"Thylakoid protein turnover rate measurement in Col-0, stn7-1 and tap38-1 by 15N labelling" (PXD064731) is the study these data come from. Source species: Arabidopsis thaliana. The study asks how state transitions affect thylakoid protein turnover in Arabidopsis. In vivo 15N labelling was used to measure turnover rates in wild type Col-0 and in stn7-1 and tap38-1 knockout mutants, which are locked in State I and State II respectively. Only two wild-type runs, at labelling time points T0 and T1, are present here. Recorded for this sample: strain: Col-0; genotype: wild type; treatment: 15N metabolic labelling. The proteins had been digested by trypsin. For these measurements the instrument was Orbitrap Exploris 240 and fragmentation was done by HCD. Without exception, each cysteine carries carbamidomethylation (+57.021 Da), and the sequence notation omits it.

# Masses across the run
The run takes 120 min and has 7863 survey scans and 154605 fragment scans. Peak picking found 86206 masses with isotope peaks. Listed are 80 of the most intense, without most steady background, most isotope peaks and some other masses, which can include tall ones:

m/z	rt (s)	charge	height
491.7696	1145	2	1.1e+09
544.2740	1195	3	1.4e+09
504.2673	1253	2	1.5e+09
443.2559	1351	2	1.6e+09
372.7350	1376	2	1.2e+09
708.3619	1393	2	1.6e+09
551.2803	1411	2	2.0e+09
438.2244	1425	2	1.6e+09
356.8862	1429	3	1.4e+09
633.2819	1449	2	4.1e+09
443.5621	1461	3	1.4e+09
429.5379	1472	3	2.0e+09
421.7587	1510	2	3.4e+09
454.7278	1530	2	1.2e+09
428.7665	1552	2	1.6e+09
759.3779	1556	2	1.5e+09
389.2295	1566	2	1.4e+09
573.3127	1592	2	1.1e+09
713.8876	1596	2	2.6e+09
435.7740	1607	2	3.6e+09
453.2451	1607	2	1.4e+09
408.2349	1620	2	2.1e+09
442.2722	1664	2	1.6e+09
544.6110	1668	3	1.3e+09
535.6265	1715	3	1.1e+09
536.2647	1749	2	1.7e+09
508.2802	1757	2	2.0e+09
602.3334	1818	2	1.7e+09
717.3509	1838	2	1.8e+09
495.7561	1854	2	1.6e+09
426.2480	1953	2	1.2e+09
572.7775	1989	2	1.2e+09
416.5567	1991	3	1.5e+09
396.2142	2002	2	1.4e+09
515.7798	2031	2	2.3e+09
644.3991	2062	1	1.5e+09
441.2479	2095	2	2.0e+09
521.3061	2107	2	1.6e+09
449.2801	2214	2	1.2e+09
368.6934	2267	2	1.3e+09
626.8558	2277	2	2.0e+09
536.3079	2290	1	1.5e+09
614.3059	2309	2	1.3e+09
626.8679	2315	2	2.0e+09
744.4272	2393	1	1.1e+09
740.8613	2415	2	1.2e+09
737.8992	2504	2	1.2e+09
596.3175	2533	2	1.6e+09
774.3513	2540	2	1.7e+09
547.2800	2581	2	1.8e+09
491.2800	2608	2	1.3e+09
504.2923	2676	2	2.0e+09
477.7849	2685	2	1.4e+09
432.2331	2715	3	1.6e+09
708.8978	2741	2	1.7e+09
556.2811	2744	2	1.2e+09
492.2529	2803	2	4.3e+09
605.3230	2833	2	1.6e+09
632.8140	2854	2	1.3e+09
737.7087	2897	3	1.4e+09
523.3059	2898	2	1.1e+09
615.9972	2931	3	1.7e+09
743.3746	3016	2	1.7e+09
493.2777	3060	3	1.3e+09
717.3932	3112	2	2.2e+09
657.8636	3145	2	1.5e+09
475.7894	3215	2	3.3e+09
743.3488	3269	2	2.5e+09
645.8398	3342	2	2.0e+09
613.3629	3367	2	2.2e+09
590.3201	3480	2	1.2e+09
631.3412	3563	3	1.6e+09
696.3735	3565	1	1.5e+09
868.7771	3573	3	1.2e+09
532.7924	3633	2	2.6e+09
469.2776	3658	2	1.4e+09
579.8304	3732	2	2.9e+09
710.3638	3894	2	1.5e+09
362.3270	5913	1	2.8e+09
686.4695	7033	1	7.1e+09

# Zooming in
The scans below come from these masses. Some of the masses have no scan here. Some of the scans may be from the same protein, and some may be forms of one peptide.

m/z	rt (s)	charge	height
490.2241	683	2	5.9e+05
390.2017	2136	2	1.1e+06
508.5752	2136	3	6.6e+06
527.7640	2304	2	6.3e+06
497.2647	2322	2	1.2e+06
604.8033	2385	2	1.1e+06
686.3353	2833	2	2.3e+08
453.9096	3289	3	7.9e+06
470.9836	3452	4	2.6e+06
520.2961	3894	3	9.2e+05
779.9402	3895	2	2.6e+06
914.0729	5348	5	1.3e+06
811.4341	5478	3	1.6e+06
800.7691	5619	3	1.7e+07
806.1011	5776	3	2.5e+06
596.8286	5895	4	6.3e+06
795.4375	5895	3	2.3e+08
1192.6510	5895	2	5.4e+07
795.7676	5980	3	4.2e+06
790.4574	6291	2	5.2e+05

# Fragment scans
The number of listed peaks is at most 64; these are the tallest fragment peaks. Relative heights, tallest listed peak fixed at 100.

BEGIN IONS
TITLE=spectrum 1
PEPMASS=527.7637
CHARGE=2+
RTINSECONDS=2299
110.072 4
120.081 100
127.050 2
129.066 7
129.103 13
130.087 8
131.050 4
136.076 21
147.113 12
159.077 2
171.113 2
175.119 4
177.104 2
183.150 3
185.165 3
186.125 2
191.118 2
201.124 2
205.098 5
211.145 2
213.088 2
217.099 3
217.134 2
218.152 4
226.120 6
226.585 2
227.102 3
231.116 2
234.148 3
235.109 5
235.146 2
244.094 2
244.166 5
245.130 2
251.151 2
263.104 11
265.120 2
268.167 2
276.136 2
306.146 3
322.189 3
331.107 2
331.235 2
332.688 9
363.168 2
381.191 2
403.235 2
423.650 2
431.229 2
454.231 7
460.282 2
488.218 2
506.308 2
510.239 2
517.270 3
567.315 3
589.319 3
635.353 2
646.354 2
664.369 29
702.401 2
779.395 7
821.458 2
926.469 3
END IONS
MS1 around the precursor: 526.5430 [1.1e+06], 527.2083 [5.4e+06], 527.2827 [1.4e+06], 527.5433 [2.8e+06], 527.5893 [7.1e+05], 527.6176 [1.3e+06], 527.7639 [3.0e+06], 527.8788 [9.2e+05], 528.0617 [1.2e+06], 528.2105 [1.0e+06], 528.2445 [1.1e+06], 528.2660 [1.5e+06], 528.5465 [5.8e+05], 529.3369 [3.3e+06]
Fragment annotation: 147.113 [y1 +K] | 234.148 [y2 +S] | 454.231 [y4 +GY] | 567.315 [y5 +L] | 664.369 [y6 +P] | 332.688 [y6^2+] | 779.395 [y7 +D] | 926.469 [y8 +F] | 129.066 [b2 +GA] | 276.136 [b3 +F] | 488.218 [b5 +DP] | 129.103 [y1-18] | 130.087 [y1-17] | 646.354 [y6-18] | 381.191 [y7-18^2+] | 171.113 [LG internal] | 183.150 [PL-28 internal] | 211.145 [PL internal] | 213.088 [DP internal] | 235.109 [FD-28 internal] | 263.104 [FD internal] | 268.167 [PLG internal] | 431.229 [PLGY internal] | 120.081 [immonium F] | 136.076 [immonium Y]
Plausible peptides:
#1 GAFDPLGYSK (prob. 99%)

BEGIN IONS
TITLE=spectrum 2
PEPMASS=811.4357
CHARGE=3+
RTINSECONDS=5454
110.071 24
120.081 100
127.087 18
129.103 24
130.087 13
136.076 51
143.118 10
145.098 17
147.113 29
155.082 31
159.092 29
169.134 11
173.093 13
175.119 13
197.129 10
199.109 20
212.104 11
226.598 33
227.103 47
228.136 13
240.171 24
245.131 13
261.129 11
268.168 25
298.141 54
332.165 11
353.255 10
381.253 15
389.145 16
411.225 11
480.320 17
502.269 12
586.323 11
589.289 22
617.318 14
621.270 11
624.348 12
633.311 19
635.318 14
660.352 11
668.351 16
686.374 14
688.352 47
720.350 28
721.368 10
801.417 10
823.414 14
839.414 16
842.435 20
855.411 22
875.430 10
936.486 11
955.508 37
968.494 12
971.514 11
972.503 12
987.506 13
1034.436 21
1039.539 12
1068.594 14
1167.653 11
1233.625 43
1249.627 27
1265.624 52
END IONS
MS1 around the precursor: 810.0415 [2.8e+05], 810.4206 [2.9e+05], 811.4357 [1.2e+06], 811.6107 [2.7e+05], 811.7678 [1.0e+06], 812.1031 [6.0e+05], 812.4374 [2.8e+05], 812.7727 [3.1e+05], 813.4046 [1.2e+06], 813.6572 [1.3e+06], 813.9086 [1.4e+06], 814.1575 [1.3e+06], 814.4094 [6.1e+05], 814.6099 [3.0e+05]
Fragment annotation: 147.113 [y1 +K] | 635.318 [y5] | 855.411 [y7 +GY] | 968.494 [y8 +L] | 1039.539 [y9 +A] | 1265.624 [y11 +PE] | 633.311 [y11^2+] | 589.289 [b5] | 688.352 [b6 +V] | 842.435 [b8 +PG] | 955.508 [b9 +I] | 1068.594 [b10 +L] | 1167.653 [b11 +V] | 129.103 [y1-18] | 130.087 [y1-17] | 268.168 [AVP internal] | 298.141 [PEA internal] | 332.165 [AM(+15.99)L internal] | 381.253 [LAVP internal] | 411.225 [PEAL internal] | 480.320 [PGILV internal] | 136.076 [immonium Y] | 159.092 [immonium W]
Plausible peptides:
#1 WAM(+15.99)LAVPGILVPEALGYGNW(+31.99)VK (prob. 70%)
#2 W(+15.99)AMLAVPGILVPEALGYGNW(+31.99)VK (prob. 15%)
Localization is not certain.

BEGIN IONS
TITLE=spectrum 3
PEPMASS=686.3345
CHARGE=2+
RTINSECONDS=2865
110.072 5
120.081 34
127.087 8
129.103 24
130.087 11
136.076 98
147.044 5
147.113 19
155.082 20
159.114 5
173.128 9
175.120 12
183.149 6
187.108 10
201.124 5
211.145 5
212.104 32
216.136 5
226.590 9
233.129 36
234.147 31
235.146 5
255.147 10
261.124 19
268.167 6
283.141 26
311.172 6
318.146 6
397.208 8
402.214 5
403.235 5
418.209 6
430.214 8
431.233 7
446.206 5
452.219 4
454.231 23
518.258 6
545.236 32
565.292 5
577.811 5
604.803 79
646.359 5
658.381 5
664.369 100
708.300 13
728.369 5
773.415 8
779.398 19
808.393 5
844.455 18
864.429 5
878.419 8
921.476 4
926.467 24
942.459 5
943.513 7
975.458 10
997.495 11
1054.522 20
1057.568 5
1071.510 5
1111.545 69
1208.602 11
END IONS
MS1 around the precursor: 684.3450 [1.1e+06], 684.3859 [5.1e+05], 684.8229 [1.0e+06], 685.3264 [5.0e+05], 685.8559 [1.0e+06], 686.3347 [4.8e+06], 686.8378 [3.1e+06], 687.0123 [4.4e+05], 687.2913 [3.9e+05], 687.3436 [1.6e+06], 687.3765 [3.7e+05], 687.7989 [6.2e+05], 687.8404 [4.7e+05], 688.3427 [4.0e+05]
Compared with scan 1, the neutral mass is about 317.14 Da heavier. Recurring here: that scan's y1, y2, y4, y6, y7 and y8. Moved by the same mass: scan 1's b2 to 446.206 (b5 here).
Fragment annotation: 147.113 [y1 +K] | 234.147 [y2 +S] | 397.208 [y3 +Y] | 454.231 [y4 +G] | 664.369 [y6 +PL] | 779.398 [y7 +D] | 926.467 [y8 +F] | 997.495 [y9 +A] | 1054.522 [y10 +G] | 1111.545 [y11 +G] | 1208.602 [y12 +P] | 604.803 [y12^2+] | 261.124 [b2 +YP] | 318.146 [b3 +G] | 446.206 [b5 +GA] | 708.300 [b7 +FD] | 975.458 [b10 +PLG] | 129.103 [y1-18] | 130.087 [y1-17] | 216.136 [y2-18] | 646.359 [y6-18] | 233.129 [a2] | 418.209 [a5] | 127.087 [PG-28 internal] | 155.082 [PG internal] | 183.149 [PL-28 internal] | 211.145 [PL internal] | 212.104 [PGG internal] | 268.167 [PLG internal] | 283.141 [PGGA internal] | 431.233 [PLGY internal] | 545.236 [PGGAFD internal] | 120.081 [immonium F] | 136.076 [immonium Y]
Plausible peptides:
#1 YPGGAFDPLGYSK (prob. 99%)

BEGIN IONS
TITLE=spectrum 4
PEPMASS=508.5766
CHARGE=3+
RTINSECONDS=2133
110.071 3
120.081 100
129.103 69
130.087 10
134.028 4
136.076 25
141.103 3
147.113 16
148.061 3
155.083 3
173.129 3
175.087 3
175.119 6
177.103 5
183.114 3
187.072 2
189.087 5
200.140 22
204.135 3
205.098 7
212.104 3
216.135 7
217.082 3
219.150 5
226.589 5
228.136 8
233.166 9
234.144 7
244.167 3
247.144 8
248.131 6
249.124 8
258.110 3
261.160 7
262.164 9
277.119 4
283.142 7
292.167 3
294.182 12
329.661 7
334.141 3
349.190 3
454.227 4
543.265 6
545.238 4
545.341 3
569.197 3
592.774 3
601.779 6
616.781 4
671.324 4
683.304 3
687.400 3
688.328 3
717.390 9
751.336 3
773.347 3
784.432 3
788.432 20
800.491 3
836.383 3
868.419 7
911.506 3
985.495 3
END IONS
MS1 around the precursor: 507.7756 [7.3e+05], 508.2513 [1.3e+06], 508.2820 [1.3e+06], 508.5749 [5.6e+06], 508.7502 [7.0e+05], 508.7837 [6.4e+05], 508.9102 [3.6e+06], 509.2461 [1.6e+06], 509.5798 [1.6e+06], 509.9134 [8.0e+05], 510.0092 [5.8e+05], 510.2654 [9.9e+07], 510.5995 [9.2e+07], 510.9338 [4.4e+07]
Fragment annotation: none
Plausible peptides: no confident match

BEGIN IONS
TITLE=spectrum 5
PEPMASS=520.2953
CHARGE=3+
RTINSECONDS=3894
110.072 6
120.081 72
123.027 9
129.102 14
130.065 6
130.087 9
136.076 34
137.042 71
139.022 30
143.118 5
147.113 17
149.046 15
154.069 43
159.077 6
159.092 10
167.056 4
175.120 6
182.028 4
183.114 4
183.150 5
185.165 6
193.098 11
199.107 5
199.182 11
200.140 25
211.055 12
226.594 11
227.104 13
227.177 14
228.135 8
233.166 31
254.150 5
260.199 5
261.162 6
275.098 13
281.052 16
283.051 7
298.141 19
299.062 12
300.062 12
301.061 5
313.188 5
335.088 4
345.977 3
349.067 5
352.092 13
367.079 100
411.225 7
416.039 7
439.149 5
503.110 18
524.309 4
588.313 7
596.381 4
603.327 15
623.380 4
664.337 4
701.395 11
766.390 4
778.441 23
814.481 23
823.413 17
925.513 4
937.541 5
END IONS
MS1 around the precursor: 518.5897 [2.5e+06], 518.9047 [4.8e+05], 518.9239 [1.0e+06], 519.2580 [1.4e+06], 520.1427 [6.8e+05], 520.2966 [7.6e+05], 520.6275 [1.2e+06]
Fragment annotation: 147.113 [y1 +K] | 603.327 [y5] | 766.390 [y6 +Y] | 823.413 [y7 +G] | 227.177 [b2 +IL] | 623.380 [b6] | 129.102 [y1-18] | 130.087 [y1-17] | 199.182 [a2] | 136.076 [immonium Y] | 159.092 [immonium W]
Plausible peptides:
#1 ILVPEALGYGNWVK (prob. 90%)

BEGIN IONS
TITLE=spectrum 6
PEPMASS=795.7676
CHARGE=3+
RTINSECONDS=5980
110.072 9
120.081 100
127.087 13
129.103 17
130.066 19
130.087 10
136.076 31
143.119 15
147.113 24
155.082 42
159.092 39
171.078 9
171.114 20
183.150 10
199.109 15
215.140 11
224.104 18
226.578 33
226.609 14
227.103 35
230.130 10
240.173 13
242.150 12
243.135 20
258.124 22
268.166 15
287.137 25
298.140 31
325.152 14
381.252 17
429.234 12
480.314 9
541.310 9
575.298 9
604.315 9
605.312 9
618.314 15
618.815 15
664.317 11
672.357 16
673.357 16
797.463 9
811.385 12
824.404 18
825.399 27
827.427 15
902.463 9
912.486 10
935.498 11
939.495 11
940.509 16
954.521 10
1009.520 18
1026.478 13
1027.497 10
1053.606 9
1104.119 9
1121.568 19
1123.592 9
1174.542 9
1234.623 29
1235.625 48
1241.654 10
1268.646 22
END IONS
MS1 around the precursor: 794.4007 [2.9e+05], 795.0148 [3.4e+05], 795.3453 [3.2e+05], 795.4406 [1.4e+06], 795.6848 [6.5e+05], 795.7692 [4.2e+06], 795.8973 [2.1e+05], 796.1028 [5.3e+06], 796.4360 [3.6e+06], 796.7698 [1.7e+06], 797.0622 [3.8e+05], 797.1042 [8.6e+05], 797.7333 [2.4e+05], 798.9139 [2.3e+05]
Fragment annotation: 147.113 [y1 +K] | 604.315 [y5] | 824.404 [y7 +GY] | 1234.623 [y11] | 258.124 [b2 +WA] | 672.357 [b6] | 939.495 [b9 +PGI] | 129.103 [y1-18] | 130.087 [y1-17] | 230.130 [a2] | 136.076 [immonium Y] | 159.092 [immonium W]
Plausible peptides:
#1 WAMLAVPGILVPEALGYGN(+0.98)WVK (prob. 45%)

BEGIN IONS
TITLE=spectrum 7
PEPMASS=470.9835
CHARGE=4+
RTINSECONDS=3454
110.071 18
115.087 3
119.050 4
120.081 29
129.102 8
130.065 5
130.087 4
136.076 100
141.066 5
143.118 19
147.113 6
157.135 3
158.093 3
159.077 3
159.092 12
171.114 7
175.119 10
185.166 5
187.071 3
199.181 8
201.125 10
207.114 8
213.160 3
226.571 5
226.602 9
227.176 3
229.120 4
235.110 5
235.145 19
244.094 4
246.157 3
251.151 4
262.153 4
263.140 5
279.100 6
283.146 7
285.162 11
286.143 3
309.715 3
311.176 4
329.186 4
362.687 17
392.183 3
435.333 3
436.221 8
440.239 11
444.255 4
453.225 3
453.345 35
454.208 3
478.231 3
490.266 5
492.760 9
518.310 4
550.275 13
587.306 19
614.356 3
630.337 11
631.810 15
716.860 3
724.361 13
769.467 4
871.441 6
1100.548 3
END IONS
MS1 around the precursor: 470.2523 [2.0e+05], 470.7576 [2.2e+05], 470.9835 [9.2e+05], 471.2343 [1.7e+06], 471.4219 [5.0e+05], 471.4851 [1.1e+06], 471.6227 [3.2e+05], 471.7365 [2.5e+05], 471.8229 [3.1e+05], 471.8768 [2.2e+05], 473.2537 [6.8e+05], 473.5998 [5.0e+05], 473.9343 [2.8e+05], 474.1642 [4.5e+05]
Fragment annotation: 175.119 [y1 +R] | 246.157 [y2 +A] | 440.239 [y4 +GH] | 587.306 [y5 +F] | 724.361 [y6 +H] | 362.687 [y6^2+] | 871.441 [y7 +F] | 436.221 [y7^2+] | 492.760 [y8^2+ +L] | 550.275 [y9^2+ +D] | 631.810 [y10^2+ +Y] | 716.860 [y12^2+ +GI] | 263.140 [b2 +VY] | 158.093 [y1-17] | 235.145 [a2] | 143.118 [GI-28 internal] | 159.077 [AD-28 internal] | 171.114 [GI internal] | 187.071 [AD internal] | 201.125 [DL-28 internal] | 207.114 [YA-28 internal] | 229.120 [DL internal] | 235.110 [YA internal] | 244.094 [ADG internal] | 279.100 [YD internal] | 286.143 [DGI internal] | 392.183 [IYD internal] | 110.071 [immonium H] | 120.081 [immonium F] | 136.076 [immonium Y]
Plausible peptides:
#1 VYADGIYDLFHFGHAR (prob. 99%)

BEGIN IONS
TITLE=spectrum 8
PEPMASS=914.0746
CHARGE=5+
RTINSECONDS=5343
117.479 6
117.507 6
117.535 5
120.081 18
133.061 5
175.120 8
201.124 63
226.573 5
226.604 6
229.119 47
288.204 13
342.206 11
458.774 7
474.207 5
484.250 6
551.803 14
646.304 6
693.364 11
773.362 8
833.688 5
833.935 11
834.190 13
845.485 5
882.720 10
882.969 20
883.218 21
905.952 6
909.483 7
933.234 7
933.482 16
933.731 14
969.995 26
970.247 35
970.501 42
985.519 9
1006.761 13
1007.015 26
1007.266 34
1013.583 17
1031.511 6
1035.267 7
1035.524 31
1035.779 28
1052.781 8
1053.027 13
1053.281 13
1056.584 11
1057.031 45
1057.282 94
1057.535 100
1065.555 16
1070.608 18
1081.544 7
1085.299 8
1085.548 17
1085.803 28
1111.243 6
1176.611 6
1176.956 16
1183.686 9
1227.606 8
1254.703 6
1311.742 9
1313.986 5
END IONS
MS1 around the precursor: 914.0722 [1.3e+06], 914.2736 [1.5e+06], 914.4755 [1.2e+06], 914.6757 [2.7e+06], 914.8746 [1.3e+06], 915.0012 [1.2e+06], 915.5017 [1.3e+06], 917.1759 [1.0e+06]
Fragment annotation: none
Plausible peptides: unknown

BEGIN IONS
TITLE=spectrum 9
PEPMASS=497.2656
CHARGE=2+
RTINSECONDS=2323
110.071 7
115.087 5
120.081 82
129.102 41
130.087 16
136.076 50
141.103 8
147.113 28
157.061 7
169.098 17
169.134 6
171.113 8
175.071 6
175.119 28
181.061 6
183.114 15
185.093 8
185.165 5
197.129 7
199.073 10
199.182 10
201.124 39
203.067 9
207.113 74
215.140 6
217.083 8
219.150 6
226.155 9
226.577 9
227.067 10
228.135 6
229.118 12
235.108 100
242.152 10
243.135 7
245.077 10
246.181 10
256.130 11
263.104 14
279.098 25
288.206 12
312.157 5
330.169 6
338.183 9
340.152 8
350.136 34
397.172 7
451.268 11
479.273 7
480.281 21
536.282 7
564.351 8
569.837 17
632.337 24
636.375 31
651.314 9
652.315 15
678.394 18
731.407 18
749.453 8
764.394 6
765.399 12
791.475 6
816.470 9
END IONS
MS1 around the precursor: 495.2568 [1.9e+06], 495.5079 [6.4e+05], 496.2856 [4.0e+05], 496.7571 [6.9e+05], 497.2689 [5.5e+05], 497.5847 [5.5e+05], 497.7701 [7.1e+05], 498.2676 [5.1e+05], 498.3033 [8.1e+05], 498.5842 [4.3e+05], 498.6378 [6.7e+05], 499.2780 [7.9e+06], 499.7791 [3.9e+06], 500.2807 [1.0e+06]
Fragment annotation: 147.113 [y1 +K] | 246.181 [y2 +V] | 480.281 [y4 +SF] | 636.375 [y6 +GV] | 749.453 [y7 +L] | 245.077 [b2 +ED] | 129.102 [y1-18] | 130.087 [y1-17] | 227.067 [b2-18] | 340.152 [b3-18] | 397.172 [b4-18] | 217.083 [a2] | 330.169 [a3] | 120.081 [immonium F]
Plausible peptides:
#1 EDLGVSFVK (prob. 99%)

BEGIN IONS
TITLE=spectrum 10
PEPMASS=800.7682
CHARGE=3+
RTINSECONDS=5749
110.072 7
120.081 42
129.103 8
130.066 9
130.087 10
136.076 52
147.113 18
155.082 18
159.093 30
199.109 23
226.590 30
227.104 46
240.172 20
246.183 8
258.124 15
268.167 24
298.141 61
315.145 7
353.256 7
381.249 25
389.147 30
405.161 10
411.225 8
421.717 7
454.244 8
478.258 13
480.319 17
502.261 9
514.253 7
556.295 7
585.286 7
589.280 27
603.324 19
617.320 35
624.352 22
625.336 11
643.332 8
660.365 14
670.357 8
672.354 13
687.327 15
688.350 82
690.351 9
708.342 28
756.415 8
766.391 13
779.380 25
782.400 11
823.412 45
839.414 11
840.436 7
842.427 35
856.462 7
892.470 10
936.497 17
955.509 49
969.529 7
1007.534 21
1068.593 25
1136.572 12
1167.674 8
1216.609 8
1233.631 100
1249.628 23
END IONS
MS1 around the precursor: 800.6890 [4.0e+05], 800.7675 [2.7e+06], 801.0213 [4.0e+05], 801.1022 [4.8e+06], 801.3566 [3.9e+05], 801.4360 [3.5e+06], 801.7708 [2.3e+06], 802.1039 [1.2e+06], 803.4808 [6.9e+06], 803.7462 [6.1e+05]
Against scan 5, this peptide measures about 841.42 Da heavier. The peaks in common include scan 5's y1, y5, y6 and y7. Shifted by that mass: scan 5's b2 to 1068.593 (b10 here).
Fragment annotation: 147.113 [y1 +K] | 246.183 [y2 +V] | 603.324 [y5 +GNW] | 766.391 [y6 +Y] | 823.412 [y7 +G] | 936.497 [y8 +L] | 1007.534 [y9 +A] | 1136.572 [y10 +E] | 1233.631 [y11 +P] | 617.320 [y11^2+] | 258.124 [b2 +WA] | 405.161 [b3 +M(+15.99)] | 589.280 [b5 +LA] | 688.350 [b6 +V] | 842.427 [b8 +PG] | 955.509 [b9 +I] | 1068.593 [b10 +L] | 129.103 [y1-18] | 130.087 [y1-17] | 1216.609 [y11-17] | 454.244 [b4-64] | 624.352 [b6-64] | 155.082 [PG internal] | 199.109 [PE-28 internal] | 227.104 [PE internal] | 268.167 [AVP internal] | 298.141 [PEA internal] | 381.249 [LAVP internal] | 411.225 [PEAL internal] | 480.319 [PGILV internal] | 136.076 [immonium Y] | 159.093 [immonium W]
Plausible peptides:
#1 WAM(+15.99)LAVPGILVPEALGYGNWVK (prob. 99%)

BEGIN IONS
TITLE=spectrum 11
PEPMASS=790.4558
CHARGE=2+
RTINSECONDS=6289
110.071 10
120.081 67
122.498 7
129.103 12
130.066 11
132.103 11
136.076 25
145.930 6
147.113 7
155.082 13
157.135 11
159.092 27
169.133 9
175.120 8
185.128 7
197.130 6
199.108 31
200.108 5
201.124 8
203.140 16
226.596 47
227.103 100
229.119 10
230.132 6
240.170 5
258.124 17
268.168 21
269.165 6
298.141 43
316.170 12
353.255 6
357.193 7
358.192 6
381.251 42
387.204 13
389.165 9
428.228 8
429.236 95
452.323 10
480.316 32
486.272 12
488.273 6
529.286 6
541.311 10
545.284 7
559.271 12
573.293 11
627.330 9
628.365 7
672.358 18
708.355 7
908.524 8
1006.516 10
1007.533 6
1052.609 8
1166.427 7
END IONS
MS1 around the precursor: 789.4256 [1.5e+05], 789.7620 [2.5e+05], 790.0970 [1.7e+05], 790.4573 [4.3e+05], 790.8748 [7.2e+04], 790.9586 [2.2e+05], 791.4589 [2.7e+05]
Fragment annotation: 132.103 [y1 +L] | 203.140 [y2 +A] | 429.236 [y4 +PE] | 258.124 [b2 +WA] | 389.165 [b3 +M] | 573.293 [b5 +LA] | 672.358 [b6 +V] | 1052.609 [b10] | 185.128 [y2-18] | 230.132 [a2] | 268.168 [AVP internal] | 298.141 [PEA internal] | 316.170 [AML internal] | 381.251 [LAVP internal] | 159.092 [immonium W]
Plausible peptides:
#1 WAMLAVPGILVPEAL (prob. 99%)

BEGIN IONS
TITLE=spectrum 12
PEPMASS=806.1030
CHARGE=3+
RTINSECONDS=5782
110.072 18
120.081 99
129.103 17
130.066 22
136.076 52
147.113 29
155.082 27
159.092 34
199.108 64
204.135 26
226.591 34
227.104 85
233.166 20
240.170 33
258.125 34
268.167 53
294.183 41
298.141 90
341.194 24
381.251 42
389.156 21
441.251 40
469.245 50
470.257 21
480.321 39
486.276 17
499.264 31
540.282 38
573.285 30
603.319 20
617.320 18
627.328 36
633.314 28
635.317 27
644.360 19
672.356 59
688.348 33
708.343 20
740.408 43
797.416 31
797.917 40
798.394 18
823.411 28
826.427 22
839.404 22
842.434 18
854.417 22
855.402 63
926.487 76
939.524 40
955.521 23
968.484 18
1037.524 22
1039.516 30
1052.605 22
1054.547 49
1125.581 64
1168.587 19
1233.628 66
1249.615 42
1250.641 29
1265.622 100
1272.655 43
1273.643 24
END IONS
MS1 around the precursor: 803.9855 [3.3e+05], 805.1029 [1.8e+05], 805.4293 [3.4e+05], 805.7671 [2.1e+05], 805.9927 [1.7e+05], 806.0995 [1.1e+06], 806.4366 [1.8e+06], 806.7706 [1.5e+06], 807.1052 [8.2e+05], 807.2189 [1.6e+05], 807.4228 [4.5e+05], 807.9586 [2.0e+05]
Compared with scan 11, this peptide measures about 836.39 Da heavier. The peaks in common include scan 11's b2, b5, b6 and b10. Moved by the same mass: scan 11's y1 to 968.484 (y8 here), y2 to 1039.516 (y9 here), y4 to 1265.622 (y11 here).
Fragment annotation: 147.113 [y1 +K] | 635.317 [y5] | 855.402 [y7 +GY] | 968.484 [y8 +L] | 1039.516 [y9 +A] | 1265.622 [y11 +PE] | 633.314 [y11^2+] | 258.125 [b2 +WA] | 573.285 [b5 +MLA] | 672.356 [b6 +V] | 826.427 [b8 +PG] | 939.524 [b9 +I] | 1052.605 [b10 +L] | 129.103 [y1-18] | 644.360 [a6] | 268.167 [AVP internal] | 298.141 [PEA internal] | 381.251 [LAVP internal] | 480.321 [PGILV internal] | 136.076 [immonium Y] | 159.092 [immonium W]
Plausible peptides:
#1 WAMLAVPGILVPEALGYGNW(+31.99)VK (prob. 85%)

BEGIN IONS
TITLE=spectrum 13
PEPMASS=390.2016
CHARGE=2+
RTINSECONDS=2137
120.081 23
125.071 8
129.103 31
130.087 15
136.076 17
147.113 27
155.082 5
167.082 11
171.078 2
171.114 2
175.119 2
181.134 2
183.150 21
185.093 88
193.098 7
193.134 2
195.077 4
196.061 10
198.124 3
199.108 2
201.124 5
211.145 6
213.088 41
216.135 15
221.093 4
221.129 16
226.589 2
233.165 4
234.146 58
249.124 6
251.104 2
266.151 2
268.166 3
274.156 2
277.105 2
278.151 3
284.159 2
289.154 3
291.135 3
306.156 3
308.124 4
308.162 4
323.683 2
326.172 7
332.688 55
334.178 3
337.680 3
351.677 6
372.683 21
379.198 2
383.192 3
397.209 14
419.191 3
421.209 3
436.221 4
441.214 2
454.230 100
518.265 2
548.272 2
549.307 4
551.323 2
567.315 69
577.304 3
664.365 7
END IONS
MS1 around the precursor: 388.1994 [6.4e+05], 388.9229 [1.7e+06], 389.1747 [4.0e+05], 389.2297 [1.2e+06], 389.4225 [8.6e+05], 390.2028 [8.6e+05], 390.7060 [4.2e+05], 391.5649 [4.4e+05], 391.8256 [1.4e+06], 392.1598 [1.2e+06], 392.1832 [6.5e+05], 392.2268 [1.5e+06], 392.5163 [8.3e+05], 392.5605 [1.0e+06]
Relative to scan 1, the neutral mass is about 275.12 Da lighter. Recurring here: scan 1's y1, y2, y4, y5, y6 and y6^2+. Moved by the same mass: that scan's b5 to 213.088 (b2 here).
Fragment annotation: 147.113 [y1 +K] | 234.146 [y2 +S] | 397.209 [y3 +Y] | 454.230 [y4 +G] | 567.315 [y5 +L] | 284.159 [y5^2+] | 664.365 [y6 +P] | 332.688 [y6^2+] | 213.088 [b2 +DP] | 326.172 [b3 +L] | 383.192 [b4 +G] | 129.103 [y1-18] | 130.087 [y1-17] | 216.135 [y2-18] | 379.198 [y3-18] | 436.221 [y4-18] | 549.307 [y5-18] | 323.683 [y6-18^2+] | 195.077 [b2-18] | 308.162 [b3-18] | 185.093 [a2] | 171.114 [LG internal] | 183.150 [PL-28 internal] | 193.098 [GY-28 internal] | 211.145 [PL internal] | 221.093 [GY internal] | 251.104 [YS internal] | 268.166 [PLG internal] | 308.124 [GYS internal] | 334.178 [LGY internal] | 421.209 [LGYS internal] | 518.265 [PLGYS internal] | 136.076 [immonium Y]
Plausible peptides:
#1 DPLGYSK (prob. 99%)

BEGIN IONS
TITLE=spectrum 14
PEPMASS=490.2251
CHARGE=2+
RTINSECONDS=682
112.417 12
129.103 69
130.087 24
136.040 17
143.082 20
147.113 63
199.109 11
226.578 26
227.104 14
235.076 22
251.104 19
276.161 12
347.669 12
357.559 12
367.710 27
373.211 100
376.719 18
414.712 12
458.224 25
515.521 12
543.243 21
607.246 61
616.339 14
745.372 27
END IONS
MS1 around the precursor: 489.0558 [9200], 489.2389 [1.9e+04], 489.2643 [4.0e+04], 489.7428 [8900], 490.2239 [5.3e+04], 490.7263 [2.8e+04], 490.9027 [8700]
Fragment annotation: 147.113 [y1 +K] | 276.161 [y2 +E] | 373.211 [y3 +P] | 616.339 [y5 +KD] | 745.372 [y6 +E] | 235.076 [b2 +SM(+15.99)] | 607.246 [b5 +EKD] | 129.103 [y1-18] | 130.087 [y1-17] | 543.243 [b5-64] | 199.109 [PE-28 internal] | 227.104 [PE internal]
Plausible peptides:
#1 SM(+15.99)EKDPEK (prob. 99%)

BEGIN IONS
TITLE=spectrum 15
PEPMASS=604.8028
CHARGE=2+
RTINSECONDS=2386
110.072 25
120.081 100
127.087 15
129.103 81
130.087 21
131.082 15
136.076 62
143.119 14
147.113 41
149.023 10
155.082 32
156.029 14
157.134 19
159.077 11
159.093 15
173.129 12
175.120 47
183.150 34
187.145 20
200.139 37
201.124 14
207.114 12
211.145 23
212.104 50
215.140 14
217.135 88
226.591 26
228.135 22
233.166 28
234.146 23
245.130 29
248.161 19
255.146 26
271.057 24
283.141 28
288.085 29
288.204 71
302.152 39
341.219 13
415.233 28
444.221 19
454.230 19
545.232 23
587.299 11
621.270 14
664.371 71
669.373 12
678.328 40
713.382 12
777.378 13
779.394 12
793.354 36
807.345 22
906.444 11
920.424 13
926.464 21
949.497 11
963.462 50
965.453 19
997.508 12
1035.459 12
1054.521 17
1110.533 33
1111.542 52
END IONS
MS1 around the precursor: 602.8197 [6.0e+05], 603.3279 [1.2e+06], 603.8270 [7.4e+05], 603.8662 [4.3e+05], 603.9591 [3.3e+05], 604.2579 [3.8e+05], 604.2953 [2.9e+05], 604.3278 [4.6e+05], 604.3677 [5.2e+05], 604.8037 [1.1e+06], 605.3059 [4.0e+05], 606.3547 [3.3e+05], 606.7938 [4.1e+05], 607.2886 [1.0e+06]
Relative to scan 1, the neutral mass is about 154.08 Da heavier. The peaks in common include that scan's y1, y2, y4, y6, y7 and y8. Shifted by that mass: that scan's b2 to 283.141 (b4 here).
Fragment annotation: 147.113 [y1 +K] | 234.146 [y2 +S] | 454.230 [y4 +GY] | 664.371 [y6 +PL] | 779.394 [y7 +D] | 926.464 [y8 +F] | 997.508 [y9 +A] | 1054.521 [y10 +G] | 1111.542 [y11 +G] | 155.082 [b2 +PG] | 212.104 [b3 +G] | 283.141 [b4 +A] | 545.232 [b6 +FD] | 129.103 [y1-18] | 130.087 [y1-17] | 127.087 [a2] | 255.146 [a4] | 120.081 [immonium F] | 136.076 [immonium Y]
Plausible peptides:
#1 PGGAFDPLGYSK (prob. 99%)

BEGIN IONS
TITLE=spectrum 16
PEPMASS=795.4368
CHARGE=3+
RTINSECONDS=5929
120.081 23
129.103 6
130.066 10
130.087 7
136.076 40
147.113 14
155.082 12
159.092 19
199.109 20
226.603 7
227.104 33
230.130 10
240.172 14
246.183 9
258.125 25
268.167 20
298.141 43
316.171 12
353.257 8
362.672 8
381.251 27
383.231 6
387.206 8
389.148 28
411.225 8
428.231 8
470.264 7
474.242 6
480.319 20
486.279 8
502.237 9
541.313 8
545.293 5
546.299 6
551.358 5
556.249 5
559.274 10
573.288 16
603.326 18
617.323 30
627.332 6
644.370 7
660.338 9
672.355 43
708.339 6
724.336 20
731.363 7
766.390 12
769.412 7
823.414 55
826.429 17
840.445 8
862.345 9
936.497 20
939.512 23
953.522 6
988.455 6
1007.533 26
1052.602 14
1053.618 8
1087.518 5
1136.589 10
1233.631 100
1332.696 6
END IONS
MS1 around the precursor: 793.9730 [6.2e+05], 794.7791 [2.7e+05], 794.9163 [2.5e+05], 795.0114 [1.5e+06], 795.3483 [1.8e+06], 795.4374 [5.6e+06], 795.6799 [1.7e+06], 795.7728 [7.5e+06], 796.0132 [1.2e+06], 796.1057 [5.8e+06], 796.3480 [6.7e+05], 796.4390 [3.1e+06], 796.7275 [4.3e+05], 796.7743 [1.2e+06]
Relative to scan 10, the neutral mass is about 15.99 Da lighter. The peaks in common include that scan's y5, y6, y7, y8, y9, y10, y11 and y11^2+. Moved by the same mass: that scan's b5 to 573.288, b6 to 672.355, b8 to 826.429, b9 to 939.512, b10 to 1052.602.
Fragment annotation: 147.113 [y1 +K] | 246.183 [y2 +V] | 546.299 [y4 +NW] | 603.326 [y5 +G] | 766.390 [y6 +Y] | 823.414 [y7 +G] | 936.497 [y8 +L] | 1007.533 [y9 +A] | 1136.589 [y10 +E] | 1233.631 [y11 +P] | 617.323 [y11^2+] | 1332.696 [y12 +V] | 258.125 [b2 +WA] | 573.288 [b5 +MLA] | 672.355 [b6 +V] | 769.412 [b7 +P] | 826.429 [b8 +G] | 939.512 [b9 +I] | 1052.602 [b10 +L] | 129.103 [y1-18] | 130.087 [y1-17] | 230.130 [a2] | 545.293 [a5] | 155.082 [PG internal] | 199.109 [PE-28 internal] | 227.104 [PE internal] | 268.167 [AVP internal] | 298.141 [PEA internal] | 316.171 [AML internal] | 381.251 [LAVP internal] | 387.206 [AMLA internal] | 411.225 [PEAL internal] | 480.319 [PGILV internal] | 136.076 [immonium Y] | 159.092 [immonium W]
Plausible peptides:
#1 WAMLAVPGILVPEALGYGNWVK (prob. 99%)

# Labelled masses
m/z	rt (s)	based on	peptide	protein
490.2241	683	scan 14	SM(+15.99)EKDPEK	LHCA1
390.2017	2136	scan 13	DPLGYSK	LHCA1
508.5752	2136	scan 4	unassigned	-
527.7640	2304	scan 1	GAFDPLGYSK	LHCA1
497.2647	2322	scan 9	EDLGVSFVK	CCT1
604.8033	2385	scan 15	PGGAFDPLGYSK	LHCA1
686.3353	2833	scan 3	YPGGAFDPLGYSK	LHCA1
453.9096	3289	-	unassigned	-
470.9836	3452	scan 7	VYADGIYDLFHFGHAR	CCT1
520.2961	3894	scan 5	ILVPEALGYGNWVK	LHCA1
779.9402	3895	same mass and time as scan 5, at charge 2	ILVPEALGYGNWVK	LHCA1
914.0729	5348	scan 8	unassigned	-
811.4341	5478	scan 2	WAM(+15.99)LAVPGILVPEALGYGNW(+31.99)VK (site uncertain)	LHCA1
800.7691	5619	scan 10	WAM(+15.99)LAVPGILVPEALGYGNWVK	LHCA1
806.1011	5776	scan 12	WAMLAVPGILVPEALGYGNW(+31.99)VK	LHCA1
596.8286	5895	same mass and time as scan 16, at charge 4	WAMLAVPGILVPEALGYGNWVK	LHCA1
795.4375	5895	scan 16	WAMLAVPGILVPEALGYGNWVK	LHCA1
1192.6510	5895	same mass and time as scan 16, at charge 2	WAMLAVPGILVPEALGYGNWVK	LHCA1
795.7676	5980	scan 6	WAMLAVPGILVPEALGYGN(+0.98)WVK (only a guess)	LHCA1, if the peptide is right
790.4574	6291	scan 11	WAMLAVPGILVPEAL	LHCA1

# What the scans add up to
- Scans 1, 2, 3, 5, 10, 11, 12, 13, 14, 15 and 16: 8 peptides of Chlorophyll a-b binding protein 6, chloroplastic (LHCA1, Q01667). These scans cover residues 93-114, 157-164 and 167-179 of its 241 residues. Scan 6 may belong here too.
- Scans 7 and 9: 2 peptides of Choline-phosphate cytidylyltransferase 1 (CCT1, Q9ZV56). These scans cover residues 37-52 and 189-197 of its 332 residues.